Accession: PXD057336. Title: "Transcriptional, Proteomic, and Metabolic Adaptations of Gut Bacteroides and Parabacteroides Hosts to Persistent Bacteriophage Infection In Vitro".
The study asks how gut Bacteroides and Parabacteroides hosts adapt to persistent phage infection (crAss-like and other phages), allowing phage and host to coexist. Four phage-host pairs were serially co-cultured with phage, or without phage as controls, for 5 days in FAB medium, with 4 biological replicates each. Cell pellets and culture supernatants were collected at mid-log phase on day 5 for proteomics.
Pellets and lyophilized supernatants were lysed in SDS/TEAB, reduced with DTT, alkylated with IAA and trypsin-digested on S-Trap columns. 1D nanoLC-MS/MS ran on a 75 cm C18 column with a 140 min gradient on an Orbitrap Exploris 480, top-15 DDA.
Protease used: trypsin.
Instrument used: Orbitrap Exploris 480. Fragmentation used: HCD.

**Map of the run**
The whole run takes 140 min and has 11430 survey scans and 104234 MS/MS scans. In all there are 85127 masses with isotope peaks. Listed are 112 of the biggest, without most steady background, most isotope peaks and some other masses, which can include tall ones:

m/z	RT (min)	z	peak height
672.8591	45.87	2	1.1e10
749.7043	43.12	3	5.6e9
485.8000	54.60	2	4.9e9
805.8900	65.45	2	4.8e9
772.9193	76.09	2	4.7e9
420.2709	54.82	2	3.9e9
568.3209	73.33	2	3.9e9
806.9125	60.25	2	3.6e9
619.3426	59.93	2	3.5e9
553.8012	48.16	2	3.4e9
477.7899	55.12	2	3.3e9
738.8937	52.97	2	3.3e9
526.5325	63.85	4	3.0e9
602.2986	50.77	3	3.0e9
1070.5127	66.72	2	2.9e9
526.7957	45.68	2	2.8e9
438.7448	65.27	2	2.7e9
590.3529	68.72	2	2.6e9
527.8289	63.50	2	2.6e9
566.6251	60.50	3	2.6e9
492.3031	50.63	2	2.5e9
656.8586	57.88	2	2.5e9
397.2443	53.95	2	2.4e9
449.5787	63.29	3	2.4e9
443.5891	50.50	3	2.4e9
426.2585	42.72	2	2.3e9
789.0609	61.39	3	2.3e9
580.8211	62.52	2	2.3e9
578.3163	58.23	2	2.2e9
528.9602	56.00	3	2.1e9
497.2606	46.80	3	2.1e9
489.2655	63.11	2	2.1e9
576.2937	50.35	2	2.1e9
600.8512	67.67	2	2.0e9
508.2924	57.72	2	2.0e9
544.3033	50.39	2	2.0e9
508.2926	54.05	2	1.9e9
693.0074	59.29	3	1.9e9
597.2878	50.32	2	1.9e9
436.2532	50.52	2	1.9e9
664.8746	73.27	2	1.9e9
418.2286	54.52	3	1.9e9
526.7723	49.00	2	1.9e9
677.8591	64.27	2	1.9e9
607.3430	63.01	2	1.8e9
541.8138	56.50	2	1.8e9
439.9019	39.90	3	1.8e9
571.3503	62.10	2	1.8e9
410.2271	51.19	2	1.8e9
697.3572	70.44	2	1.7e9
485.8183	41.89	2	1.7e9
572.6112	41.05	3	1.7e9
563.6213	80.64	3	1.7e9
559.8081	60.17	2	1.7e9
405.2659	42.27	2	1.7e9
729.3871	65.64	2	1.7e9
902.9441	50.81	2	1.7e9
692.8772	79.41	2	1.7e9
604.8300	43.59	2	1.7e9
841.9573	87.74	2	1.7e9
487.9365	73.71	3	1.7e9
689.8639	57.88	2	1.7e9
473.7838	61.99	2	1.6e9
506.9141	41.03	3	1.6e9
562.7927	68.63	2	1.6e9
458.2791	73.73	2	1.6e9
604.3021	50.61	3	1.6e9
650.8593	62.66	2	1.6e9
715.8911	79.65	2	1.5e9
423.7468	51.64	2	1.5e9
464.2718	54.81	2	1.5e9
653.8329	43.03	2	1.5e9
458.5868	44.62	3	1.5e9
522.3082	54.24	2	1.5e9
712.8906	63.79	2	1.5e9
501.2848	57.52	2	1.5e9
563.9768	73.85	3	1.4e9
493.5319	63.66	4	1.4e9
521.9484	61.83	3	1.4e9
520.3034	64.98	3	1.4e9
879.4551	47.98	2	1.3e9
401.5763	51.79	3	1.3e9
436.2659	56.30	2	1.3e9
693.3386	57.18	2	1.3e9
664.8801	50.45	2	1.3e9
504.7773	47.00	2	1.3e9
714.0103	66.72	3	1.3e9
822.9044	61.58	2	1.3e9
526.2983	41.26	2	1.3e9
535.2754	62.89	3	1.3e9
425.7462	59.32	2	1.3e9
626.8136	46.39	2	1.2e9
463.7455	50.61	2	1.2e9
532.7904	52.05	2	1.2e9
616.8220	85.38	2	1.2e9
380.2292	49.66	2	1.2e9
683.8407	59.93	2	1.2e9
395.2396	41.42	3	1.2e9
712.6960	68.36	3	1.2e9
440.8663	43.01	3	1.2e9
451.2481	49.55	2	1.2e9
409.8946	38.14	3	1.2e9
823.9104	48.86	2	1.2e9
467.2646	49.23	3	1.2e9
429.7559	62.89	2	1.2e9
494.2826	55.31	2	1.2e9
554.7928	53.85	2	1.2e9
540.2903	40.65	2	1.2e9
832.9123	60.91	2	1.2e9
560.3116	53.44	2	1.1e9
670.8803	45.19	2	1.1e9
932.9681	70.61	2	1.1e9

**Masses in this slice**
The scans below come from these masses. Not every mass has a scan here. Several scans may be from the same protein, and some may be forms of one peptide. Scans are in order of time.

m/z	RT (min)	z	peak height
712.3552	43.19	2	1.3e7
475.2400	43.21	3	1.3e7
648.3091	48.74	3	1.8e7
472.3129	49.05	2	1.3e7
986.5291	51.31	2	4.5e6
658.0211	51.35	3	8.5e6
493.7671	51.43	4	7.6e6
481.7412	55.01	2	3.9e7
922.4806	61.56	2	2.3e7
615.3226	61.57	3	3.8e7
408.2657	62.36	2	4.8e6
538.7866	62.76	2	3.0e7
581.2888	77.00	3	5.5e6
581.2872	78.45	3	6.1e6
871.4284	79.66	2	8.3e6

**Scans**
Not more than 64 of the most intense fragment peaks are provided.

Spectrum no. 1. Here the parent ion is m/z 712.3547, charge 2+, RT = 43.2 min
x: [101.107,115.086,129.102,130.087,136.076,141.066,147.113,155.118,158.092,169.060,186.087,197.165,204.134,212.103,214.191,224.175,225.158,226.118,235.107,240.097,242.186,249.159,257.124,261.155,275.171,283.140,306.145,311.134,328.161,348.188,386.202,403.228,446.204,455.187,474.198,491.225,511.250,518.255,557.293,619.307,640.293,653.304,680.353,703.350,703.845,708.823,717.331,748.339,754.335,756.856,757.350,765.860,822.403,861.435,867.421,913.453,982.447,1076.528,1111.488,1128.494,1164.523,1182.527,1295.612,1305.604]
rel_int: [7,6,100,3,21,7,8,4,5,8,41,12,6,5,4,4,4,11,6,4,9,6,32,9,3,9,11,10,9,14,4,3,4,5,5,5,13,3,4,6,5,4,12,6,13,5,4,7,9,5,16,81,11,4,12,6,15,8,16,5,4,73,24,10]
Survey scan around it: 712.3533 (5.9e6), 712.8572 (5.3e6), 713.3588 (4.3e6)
Fragment ions:
101.11,a1
129.10,y1-H2O
130.09,y1-NH3
136.08,imm Y
147.11,y1
204.13,y2
214.19,a2
224.18,b2-H2O
225.16,b2-NH3
242.19,b2
261.16,y3
348.19,y4
511.25,y5
557.29,b5
640.29,y6
703.35,prec-H2O^2
703.85,prec-NH3^2
754.34,y7
867.42,y8
982.45,y9
1076.53,b9
1111.49,y10
1164.52,y11-H2O
1182.53,y11
1295.61,y12
Peptide: KIAEDLNEYSGGK - 99%
From: DUF4290 domain-containing protein (DWZ32_15645, A0AB37M6T0, Bacteroides intestinalis)

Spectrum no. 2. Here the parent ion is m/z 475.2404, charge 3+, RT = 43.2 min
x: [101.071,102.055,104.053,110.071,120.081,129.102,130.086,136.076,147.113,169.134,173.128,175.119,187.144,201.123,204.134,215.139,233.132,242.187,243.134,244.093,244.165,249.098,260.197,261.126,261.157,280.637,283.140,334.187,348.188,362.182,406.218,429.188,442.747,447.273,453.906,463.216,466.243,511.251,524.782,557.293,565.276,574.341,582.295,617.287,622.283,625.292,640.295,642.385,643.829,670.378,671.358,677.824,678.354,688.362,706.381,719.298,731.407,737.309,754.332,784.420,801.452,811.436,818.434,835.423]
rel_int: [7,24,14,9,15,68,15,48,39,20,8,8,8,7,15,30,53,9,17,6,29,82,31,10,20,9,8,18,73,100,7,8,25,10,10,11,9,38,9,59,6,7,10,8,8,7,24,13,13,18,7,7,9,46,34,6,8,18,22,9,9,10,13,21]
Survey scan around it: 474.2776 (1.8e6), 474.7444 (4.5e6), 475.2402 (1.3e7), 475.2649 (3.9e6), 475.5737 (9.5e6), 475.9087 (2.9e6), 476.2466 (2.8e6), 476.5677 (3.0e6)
Same neutral mass as scan 1, at another charge and at about the same time. Recurring here: scan 1's b5, y1, y2, y3, y4, y5, y6 and y7.
Fragment ions:
102.06,imm E
129.10,y1-H2O
130.09,y1-NH3
136.08,imm Y
147.11,y1
204.13,y2
242.19,b2
261.16,y3
348.19,y4
511.25,y5
557.29,b5
622.28,y6-H2O
640.30,y6
642.39,a6
670.38,b6
737.31,y7-NH3
754.33,y7
784.42,b7
Peptide: KIAEDLNEYSGGK - 99%
From: DUF4290 domain-containing protein (DWZ32_15645, A0AB37M6T0, Bacteroides intestinalis)

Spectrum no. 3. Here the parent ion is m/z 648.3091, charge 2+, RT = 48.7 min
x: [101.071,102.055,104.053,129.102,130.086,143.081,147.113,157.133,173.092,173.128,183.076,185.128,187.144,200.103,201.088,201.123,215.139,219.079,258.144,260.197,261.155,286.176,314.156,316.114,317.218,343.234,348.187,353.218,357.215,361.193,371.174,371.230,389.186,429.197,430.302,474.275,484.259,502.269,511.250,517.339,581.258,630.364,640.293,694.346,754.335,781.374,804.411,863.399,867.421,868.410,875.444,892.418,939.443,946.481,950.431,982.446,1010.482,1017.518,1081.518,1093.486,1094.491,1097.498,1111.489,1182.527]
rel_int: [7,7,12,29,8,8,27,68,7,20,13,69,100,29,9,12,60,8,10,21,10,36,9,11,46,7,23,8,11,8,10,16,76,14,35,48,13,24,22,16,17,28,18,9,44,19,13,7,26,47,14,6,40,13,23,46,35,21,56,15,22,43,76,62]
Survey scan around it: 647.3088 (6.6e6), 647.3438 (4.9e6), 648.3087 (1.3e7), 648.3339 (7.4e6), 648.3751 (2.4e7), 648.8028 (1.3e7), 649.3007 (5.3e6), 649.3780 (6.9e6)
Compared with scan 1, the neutral mass is about 128.09 Da lighter. The peaks in common include scan 1's y4, y5, y6, y7, y8, y9, y10 and y11. Shifted by that mass: scan 1's b5 to 429.20 (b4 here).
Fragment ions:
102.06,imm E
129.10,y1-H2O
130.09,y1-NH3
147.11,y1
157.13,a2
185.13,b2
261.16,y3
286.18,a3
316.11,AED internal
348.19,y4
429.20,b4
511.25,y5
640.29,y6
754.34,y7
867.42,y8
982.45,y9
1093.49,y10-H2O
1111.49,y10
1182.53,y11
Peptide: IAEDLNEYSGGK - 99%
From: DUF4290 domain-containing protein (DWZ32_15645, A0AB37M6T0, Bacteroides intestinalis)
Probably co-isolated: TLAAASSLGM[Oxidation]TEK/2 at m/z 648.33, with b2 215.14, b4 357.22, y5 581.26, y6 694.35, y7 781.37, y8 868.41, y9 939.44, y10 1010.48, y11 1081.52

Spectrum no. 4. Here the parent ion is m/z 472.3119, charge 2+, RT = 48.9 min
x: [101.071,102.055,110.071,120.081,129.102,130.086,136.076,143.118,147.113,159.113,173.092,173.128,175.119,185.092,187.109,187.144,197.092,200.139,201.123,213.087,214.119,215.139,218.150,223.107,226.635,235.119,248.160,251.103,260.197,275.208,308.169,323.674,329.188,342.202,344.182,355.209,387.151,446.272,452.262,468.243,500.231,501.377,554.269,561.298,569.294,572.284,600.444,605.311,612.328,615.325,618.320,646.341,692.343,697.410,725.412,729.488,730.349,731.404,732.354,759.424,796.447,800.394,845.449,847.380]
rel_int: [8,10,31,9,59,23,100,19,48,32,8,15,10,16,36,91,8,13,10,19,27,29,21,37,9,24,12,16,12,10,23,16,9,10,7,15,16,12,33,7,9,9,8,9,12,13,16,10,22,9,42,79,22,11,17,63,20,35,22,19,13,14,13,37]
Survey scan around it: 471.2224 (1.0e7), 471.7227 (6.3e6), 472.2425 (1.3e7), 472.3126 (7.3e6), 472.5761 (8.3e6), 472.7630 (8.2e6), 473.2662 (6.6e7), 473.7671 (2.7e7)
Fragment ions:
102.06,imm E
129.10,y1-H2O
130.09,y1-NH3
147.11,y1
187.14,a2
215.14,b2
275.21,y2
342.20,LEV internal
344.18,b3
501.38,y4
600.44,y5
729.49,y6
Peptide: TLEVLIKK - 99%
From: DUF4290 domain-containing protein (DWZ32_15645, A0AB37M6T0, Bacteroides intestinalis)
Probably co-isolated: GLHYTIDYPHAK/3 at m/z 472.24, with y2 218.15, b3 308.17, y3 355.21, y4 452.26, b5 572.28, y5 615.33, y6 730.35, b7 800.39

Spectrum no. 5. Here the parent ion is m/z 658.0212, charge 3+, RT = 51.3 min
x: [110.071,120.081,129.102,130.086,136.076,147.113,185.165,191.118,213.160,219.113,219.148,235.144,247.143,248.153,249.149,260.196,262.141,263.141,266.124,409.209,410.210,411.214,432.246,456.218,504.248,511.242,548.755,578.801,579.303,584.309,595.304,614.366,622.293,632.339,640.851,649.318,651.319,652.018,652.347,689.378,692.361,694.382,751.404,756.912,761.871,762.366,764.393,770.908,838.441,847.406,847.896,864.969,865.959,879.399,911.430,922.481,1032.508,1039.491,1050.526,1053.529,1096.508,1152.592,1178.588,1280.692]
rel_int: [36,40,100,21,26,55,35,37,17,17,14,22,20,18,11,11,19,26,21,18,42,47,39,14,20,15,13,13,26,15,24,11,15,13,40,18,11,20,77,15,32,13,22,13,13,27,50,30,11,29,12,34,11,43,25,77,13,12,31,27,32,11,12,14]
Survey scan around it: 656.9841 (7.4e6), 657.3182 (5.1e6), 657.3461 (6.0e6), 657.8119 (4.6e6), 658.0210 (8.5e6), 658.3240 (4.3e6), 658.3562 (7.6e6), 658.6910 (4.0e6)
Fragment ions:
129.10,y1-H2O
130.09,y1-NH3
136.08,imm Y
147.11,y1
432.25,y4
584.31,b10^2
595.30,y5
632.34,b11-NH3^2
640.85,b11^2
652.02,prec-H2O^3
652.35,prec-NH3^3
689.38,b12^2
692.36,y6
694.38,y12^2
751.40,y13^2
770.91,b13^2
864.97,y15^2
922.48,y16^2
1050.53,b9-H2O
1280.69,b11
Peptide: KDNLNTRPEVIPYPSTK - 99%
From: DUF4290 domain-containing protein (DWZ32_15645, A0AB37M6T0, Bacteroides intestinalis)

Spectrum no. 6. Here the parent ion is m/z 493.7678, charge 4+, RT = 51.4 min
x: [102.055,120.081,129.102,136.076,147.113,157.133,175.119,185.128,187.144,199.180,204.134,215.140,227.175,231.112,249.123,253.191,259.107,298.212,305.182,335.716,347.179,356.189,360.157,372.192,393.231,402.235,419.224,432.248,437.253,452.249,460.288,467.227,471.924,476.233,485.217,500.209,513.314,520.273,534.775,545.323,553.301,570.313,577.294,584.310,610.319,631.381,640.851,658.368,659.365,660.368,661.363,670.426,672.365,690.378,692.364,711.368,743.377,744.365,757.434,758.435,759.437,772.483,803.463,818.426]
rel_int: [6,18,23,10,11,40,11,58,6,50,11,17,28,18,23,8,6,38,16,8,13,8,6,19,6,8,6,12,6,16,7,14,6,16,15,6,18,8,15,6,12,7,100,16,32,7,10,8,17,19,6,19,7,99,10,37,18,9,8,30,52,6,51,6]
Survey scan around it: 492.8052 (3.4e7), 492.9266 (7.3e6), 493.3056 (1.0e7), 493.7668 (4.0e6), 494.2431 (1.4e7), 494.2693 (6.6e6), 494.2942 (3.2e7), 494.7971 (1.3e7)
Same neutral mass as scan 5, at another charge and at about the same time. The peaks in common include that scan's b10^2, b11^2, y1, y4 and y6.
Fragment ions:
102.06,imm E
129.10,y1-H2O
136.08,imm Y
147.11,y1
432.25,y4
534.78,b9^2
577.29,y5-H2O
584.31,b10^2
640.85,b11^2
692.36,y6
Peptide: KDNLNTRPEVIPYPSTK - 90%
From: DUF4290 domain-containing protein (DWZ32_15645, A0AB37M6T0, Bacteroides intestinalis)
Probably co-isolated: ALILGTGGASK/2 at m/z 494.29, with b2 185.13, b3 298.21, y3 305.18, y5 419.22, y6 520.27, y8 690.38, y9 803.46

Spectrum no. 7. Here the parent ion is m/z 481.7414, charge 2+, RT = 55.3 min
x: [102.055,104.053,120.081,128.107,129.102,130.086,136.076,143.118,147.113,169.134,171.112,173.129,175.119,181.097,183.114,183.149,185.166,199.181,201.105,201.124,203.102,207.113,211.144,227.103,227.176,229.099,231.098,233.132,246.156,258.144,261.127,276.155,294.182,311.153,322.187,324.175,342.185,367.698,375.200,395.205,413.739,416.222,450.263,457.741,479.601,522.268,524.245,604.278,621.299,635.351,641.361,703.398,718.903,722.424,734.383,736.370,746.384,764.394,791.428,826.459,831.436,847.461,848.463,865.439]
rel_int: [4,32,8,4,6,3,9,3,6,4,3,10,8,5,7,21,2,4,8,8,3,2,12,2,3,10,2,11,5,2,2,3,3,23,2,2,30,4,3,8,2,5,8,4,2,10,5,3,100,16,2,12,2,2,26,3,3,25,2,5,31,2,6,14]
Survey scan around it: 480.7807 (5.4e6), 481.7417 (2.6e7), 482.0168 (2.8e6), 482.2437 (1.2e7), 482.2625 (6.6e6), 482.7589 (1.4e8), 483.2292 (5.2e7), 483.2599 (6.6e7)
Fragment ions:
102.06,imm E
104.05,imm M
136.08,imm Y
175.12,y1
183.15,PL-CO internal
201.11,a2
211.14,PL internal
227.10,PE internal
229.10,b2
311.15,y5^2
324.18,b3-H2O
342.19,b3
367.70,y6^2
395.21,y3
416.22,y7^2
524.25,y4
604.28,y5-NH3
621.30,y5
734.38,y6
831.44,y7
Peptide: MPLPEYGR - 99%
From: DUF4290 domain-containing protein (DWZ32_15645, A0AB37M6T0, Bacteroides intestinalis)

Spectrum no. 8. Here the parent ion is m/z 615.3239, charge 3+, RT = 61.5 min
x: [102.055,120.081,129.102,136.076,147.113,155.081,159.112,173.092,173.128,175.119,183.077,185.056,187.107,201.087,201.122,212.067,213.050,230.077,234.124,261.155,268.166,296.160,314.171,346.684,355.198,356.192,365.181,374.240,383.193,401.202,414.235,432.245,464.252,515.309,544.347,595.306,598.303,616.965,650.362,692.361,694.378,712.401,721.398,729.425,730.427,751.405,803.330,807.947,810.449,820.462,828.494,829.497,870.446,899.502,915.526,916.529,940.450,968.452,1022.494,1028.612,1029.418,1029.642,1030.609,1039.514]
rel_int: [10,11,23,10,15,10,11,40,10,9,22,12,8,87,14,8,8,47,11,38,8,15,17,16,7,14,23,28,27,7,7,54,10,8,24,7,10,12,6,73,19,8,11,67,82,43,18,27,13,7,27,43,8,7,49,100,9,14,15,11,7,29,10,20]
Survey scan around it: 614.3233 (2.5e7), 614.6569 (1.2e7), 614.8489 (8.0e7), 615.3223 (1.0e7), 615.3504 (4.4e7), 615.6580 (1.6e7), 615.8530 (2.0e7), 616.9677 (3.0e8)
Relative to scan 5, this peptide measures about 128.09 Da lighter. The peaks in common include scan 5's y1, y4, y5, y6, y12^2 and y13^2.
Fragment ions:
102.06,imm E
129.10,y1-H2O
136.08,imm Y
147.11,y1
212.07,b2-H2O
213.05,b2-NH3
230.08,b2
346.68,y6^2
414.24,y4-H2O
432.25,y4
595.31,y5
692.36,y6
694.38,y12^2
751.41,y13^2
807.95,y14^2
940.45,b8
1022.49,b9-NH3
1039.51,b9
Peptide: DNLNTRPEVIPYPSTK - 99%
From: DUF4290 domain-containing protein (DWZ32_15645, A0AB37M6T0, Bacteroides intestinalis)
Probably co-isolated: EALSVNAGIINK/2 at m/z 614.85, with b2 201.09, y2 261.16, b3 314.17, y3 374.24, b4 401.20, y5 544.35, y7 729.43, y8 828.49, y9 915.53, y10 1028.61

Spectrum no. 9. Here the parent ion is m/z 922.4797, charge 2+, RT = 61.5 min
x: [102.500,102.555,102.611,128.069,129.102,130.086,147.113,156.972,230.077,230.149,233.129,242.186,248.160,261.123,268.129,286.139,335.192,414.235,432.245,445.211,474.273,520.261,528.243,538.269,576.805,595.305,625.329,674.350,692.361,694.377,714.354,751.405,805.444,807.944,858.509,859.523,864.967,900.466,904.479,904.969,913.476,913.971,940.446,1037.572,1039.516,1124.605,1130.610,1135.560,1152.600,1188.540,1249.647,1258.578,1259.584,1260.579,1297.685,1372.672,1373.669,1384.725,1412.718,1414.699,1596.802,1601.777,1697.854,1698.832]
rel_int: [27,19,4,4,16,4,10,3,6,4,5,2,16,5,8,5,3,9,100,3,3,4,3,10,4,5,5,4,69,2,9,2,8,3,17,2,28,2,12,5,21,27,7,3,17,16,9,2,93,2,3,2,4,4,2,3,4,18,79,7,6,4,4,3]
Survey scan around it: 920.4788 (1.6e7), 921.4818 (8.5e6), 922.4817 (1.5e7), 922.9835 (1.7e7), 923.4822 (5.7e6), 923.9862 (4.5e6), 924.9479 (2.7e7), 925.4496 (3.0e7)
The same neutral mass as scan 8, at another charge and at about the same time. The peaks in common include that scan's b9, y1, y4, y5, y6, y12^2, y13^2 and y14^2.
Fragment ions:
129.10,y1-H2O
130.09,y1-NH3
147.11,y1
230.08,b2
230.15,y2-H2O
233.13,PY-CO internal
248.16,y2
261.12,PY internal
268.13,PST-H2O internal
286.14,PST internal
335.19,y3
414.24,y4-H2O
432.25,y4
445.21,PYPS internal
520.26,b9^2
576.81,b10^2
595.31,y5
625.33,b11^2
674.35,y6-H2O
692.36,y6
694.38,y12^2
714.35,b6
751.41,y13^2
805.44,y7
807.94,y14^2
864.97,y15^2
913.48,prec-H2O^2
913.97,prec-NH3^2
940.45,b8
1039.52,b9
1124.61,a10
1130.61,y10
1152.60,b10
1249.65,b11
1384.73,a12
1412.72,b12
1596.80,b14
1697.85,b15
Peptide: DNLNTRPEVIPYPSTK - 99%
From: DUF4290 domain-containing protein (DWZ32_15645, A0AB37M6T0, Bacteroides intestinalis)

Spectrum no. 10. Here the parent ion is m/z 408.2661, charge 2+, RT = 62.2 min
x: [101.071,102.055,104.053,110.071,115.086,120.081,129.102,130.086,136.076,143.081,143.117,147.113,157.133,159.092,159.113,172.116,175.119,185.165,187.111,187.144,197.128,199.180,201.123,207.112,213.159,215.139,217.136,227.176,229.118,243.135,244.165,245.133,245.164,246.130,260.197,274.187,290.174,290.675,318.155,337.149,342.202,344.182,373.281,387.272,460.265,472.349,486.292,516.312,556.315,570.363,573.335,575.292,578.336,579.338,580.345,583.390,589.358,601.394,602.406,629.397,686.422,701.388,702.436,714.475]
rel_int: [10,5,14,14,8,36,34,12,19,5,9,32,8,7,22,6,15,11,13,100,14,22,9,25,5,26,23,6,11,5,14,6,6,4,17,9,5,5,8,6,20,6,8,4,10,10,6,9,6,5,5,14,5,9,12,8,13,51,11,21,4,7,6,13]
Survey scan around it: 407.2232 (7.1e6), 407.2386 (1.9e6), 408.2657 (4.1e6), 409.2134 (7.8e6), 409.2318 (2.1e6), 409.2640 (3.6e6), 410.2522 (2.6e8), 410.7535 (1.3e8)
Against scan 4, the neutral mass is about 128.09 Da lighter. Recurring here: scan 4's b2, b3 and y1. Shifted by that mass: that scan's y4 to 373.28 (y3 here), y5 to 472.35 (y4 here), y6 to 601.39 (y5 here).
Fragment ions:
102.06,imm E
129.10,y1-H2O
130.09,y1-NH3
147.11,y1
187.14,a2
197.13,b2-H2O
215.14,b2
260.20,y2
342.20,LEV internal
344.18,b3
373.28,y3
472.35,y4
601.39,y5
714.48,y6
Peptide: TLEVLIK - 98%
From: DUF4290 domain-containing protein (DWZ32_15645, A0AB37M6T0, Bacteroides intestinalis)

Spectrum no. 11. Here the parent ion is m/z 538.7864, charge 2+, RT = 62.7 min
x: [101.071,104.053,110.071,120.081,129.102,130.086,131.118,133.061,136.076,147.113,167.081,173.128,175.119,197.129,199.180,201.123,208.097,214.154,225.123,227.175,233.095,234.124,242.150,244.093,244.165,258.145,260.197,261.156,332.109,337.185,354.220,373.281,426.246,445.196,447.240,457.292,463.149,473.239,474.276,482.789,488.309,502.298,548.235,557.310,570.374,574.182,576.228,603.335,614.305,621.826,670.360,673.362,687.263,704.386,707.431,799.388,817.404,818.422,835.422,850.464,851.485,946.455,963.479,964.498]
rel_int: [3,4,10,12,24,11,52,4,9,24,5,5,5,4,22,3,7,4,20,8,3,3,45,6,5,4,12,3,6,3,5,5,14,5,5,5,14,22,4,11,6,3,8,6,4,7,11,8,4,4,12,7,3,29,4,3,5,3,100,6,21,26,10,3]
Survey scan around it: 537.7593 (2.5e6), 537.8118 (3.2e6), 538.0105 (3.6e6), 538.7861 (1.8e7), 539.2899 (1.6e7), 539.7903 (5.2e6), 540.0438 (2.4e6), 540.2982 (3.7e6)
Fragment ions:
101.07,imm Q
104.05,imm M
129.10,y1-H2O
130.09,y1-NH3
147.11,y1
199.18,II-CO internal
214.15,a2
225.12,b2-NH3
227.18,II internal
233.10,MT internal
242.15,b2
260.20,y2
332.11,TDD internal
373.28,y3
445.20,TDDI internal
463.15,MTDD internal
473.24,y8-H2O^2
488.31,y4
603.34,y5
687.26,b6-NH3
704.39,y6
835.42,y7
946.46,y8-NH3
963.48,y8
Peptide: LQMTDDIIK - 99%
From: DUF4290 domain-containing protein (DWZ32_15645, A0AB37M6T0, Bacteroides intestinalis)

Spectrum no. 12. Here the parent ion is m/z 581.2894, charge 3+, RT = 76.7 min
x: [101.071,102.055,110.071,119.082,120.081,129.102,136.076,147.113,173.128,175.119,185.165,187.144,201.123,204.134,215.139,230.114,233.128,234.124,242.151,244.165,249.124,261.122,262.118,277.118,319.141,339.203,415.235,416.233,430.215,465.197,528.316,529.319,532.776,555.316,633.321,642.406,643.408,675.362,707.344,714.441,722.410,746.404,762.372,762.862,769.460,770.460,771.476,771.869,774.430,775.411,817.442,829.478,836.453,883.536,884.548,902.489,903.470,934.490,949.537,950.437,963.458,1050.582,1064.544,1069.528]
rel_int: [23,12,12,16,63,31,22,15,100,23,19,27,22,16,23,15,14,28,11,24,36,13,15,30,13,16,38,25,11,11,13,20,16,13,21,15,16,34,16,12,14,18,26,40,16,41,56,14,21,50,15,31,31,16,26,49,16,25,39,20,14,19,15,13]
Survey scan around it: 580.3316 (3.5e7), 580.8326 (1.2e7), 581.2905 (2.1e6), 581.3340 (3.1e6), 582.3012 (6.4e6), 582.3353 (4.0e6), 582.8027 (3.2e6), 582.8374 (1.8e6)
Fragment ions:
101.07,imm Q
102.06,imm E
110.07,imm H
173.13,a2
175.12,y1
201.12,b2
633.32,y5
707.34,y12^2
746.40,y6
762.37,y13-H2O^2
762.86,y13-NH3^2
817.44,y7
1069.53,y9
Peptide: SIQNMVDHALTIEDR - 99%
From: DUF4290 domain-containing protein (DWZ32_15645, A0AB37M6T0, Bacteroides intestinalis)

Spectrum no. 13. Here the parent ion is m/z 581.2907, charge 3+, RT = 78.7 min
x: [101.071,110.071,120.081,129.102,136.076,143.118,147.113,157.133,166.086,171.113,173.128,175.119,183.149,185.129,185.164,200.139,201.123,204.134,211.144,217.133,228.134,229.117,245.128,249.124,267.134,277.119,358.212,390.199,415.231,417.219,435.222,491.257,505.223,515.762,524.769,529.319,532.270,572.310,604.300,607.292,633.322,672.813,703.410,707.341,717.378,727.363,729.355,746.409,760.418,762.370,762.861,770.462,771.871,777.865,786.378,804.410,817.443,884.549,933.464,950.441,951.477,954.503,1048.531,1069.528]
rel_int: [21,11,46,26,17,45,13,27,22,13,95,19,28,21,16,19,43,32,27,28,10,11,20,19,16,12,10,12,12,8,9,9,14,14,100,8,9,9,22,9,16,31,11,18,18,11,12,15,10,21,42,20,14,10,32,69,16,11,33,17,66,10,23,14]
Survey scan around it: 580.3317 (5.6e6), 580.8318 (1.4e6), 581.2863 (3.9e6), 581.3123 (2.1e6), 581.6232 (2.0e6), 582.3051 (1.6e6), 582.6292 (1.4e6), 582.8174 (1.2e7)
Same precursor as scan 12, but 2 min later. Shared peaks include that scan's b2, y1, y5, y6, y7, y9 and y12^2.
Fragment ions:
101.07,imm Q
110.07,imm H
173.13,a2
175.12,y1
201.12,b2
532.27,y4
633.32,y5
707.34,y12^2
746.41,y6
762.37,y13-H2O^2
762.86,y13-NH3^2
817.44,y7
954.50,y8
1069.53,y9
Peptide: SIQNMVDHALTIEDR - 99%
From: DUF4290 domain-containing protein (DWZ32_15645, A0AB37M6T0, Bacteroides intestinalis)

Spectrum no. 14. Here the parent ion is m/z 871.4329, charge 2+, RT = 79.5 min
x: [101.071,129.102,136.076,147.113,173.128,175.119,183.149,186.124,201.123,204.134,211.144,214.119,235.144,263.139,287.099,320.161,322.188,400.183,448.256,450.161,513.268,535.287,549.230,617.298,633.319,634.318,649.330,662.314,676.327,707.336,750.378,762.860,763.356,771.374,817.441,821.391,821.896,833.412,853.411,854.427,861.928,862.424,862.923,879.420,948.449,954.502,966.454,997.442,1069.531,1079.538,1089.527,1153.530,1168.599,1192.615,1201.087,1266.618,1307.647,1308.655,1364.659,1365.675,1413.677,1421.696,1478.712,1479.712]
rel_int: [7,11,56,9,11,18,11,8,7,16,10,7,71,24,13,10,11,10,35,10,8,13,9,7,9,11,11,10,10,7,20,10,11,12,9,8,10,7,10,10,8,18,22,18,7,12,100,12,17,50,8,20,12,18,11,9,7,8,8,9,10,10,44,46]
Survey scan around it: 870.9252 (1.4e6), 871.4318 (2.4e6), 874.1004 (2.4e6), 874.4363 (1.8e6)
The same neutral mass as scan 13, at another charge. The peaks in common include scan 13's b2, y1, y5, y7, y8, y9 and y12^2.
Fragment ions:
101.07,imm Q
173.13,a2
175.12,y1
201.12,b2
633.32,y5
707.34,y12^2
762.86,y13-NH3^2
763.36,y13-NH3^2 M+1
771.37,y13^2
817.44,y7
862.42,prec-H2O^2
862.92,prec-NH3^2
954.50,y8
1069.53,y9
1168.60,y10
1413.68,y12
Peptide: SIQNMVDHALTIEDR - 95%
From: DUF4290 domain-containing protein (DWZ32_15645, A0AB37M6T0, Bacteroides intestinalis)
Probably co-isolated: VYGGGDLLSETNSPFGK/2 at m/z 870.93, with y1 147.11, y2 204.13, b2 263.14, b3 320.16, y4 448.26, y5 535.29, b6 549.23, y6 649.33, b7 662.31, y7 750.38, y8 879.42, y9 966.45, y10 1079.54, y11 1192.62, y12 1307.65, y14 1421.70, y15 1478.71

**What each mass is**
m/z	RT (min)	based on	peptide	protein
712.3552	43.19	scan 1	KIAEDLNEYSGGK	DUF4290 domain-containing protein (A0AB37M6T0)
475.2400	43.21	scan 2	KIAEDLNEYSGGK	DUF4290 domain-containing protein (A0AB37M6T0)
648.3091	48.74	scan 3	IAEDLNEYSGGK	DUF4290 domain-containing protein (A0AB37M6T0)
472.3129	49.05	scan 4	TLEVLIKK	DUF4290 domain-containing protein (A0AB37M6T0)
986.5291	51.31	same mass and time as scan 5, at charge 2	KDNLNTRPEVIPYPSTK	DUF4290 domain-containing protein (A0AB37M6T0)
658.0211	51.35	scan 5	KDNLNTRPEVIPYPSTK	DUF4290 domain-containing protein (A0AB37M6T0)
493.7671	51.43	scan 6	KDNLNTRPEVIPYPSTK	DUF4290 domain-containing protein (A0AB37M6T0)
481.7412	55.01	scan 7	MPLPEYGR	DUF4290 domain-containing protein (A0AB37M6T0)
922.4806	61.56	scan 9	DNLNTRPEVIPYPSTK	DUF4290 domain-containing protein (A0AB37M6T0)
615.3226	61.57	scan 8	DNLNTRPEVIPYPSTK	DUF4290 domain-containing protein (A0AB37M6T0)
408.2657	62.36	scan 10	TLEVLIK	DUF4290 domain-containing protein (A0AB37M6T0)
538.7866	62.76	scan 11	LQMTDDIIK	DUF4290 domain-containing protein (A0AB37M6T0)
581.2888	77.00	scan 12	SIQNMVDHALTIEDR	DUF4290 domain-containing protein (A0AB37M6T0)
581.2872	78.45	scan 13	SIQNMVDHALTIEDR	DUF4290 domain-containing protein (A0AB37M6T0)
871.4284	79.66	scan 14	SIQNMVDHALTIEDR	DUF4290 domain-containing protein (A0AB37M6T0)

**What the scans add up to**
- Scans 1, 2, 3, 4, 5, 6, 7, 8, 9, 10, 11, 12, 13 and 14: 9 peptides of DUF4290 domain-containing protein (DWZ32_15645, A0AB37M6T0, Bacteroides intestinalis). These scans cover residues 10-32, 86-102, 111-118 and 155-176 of its 206 residues.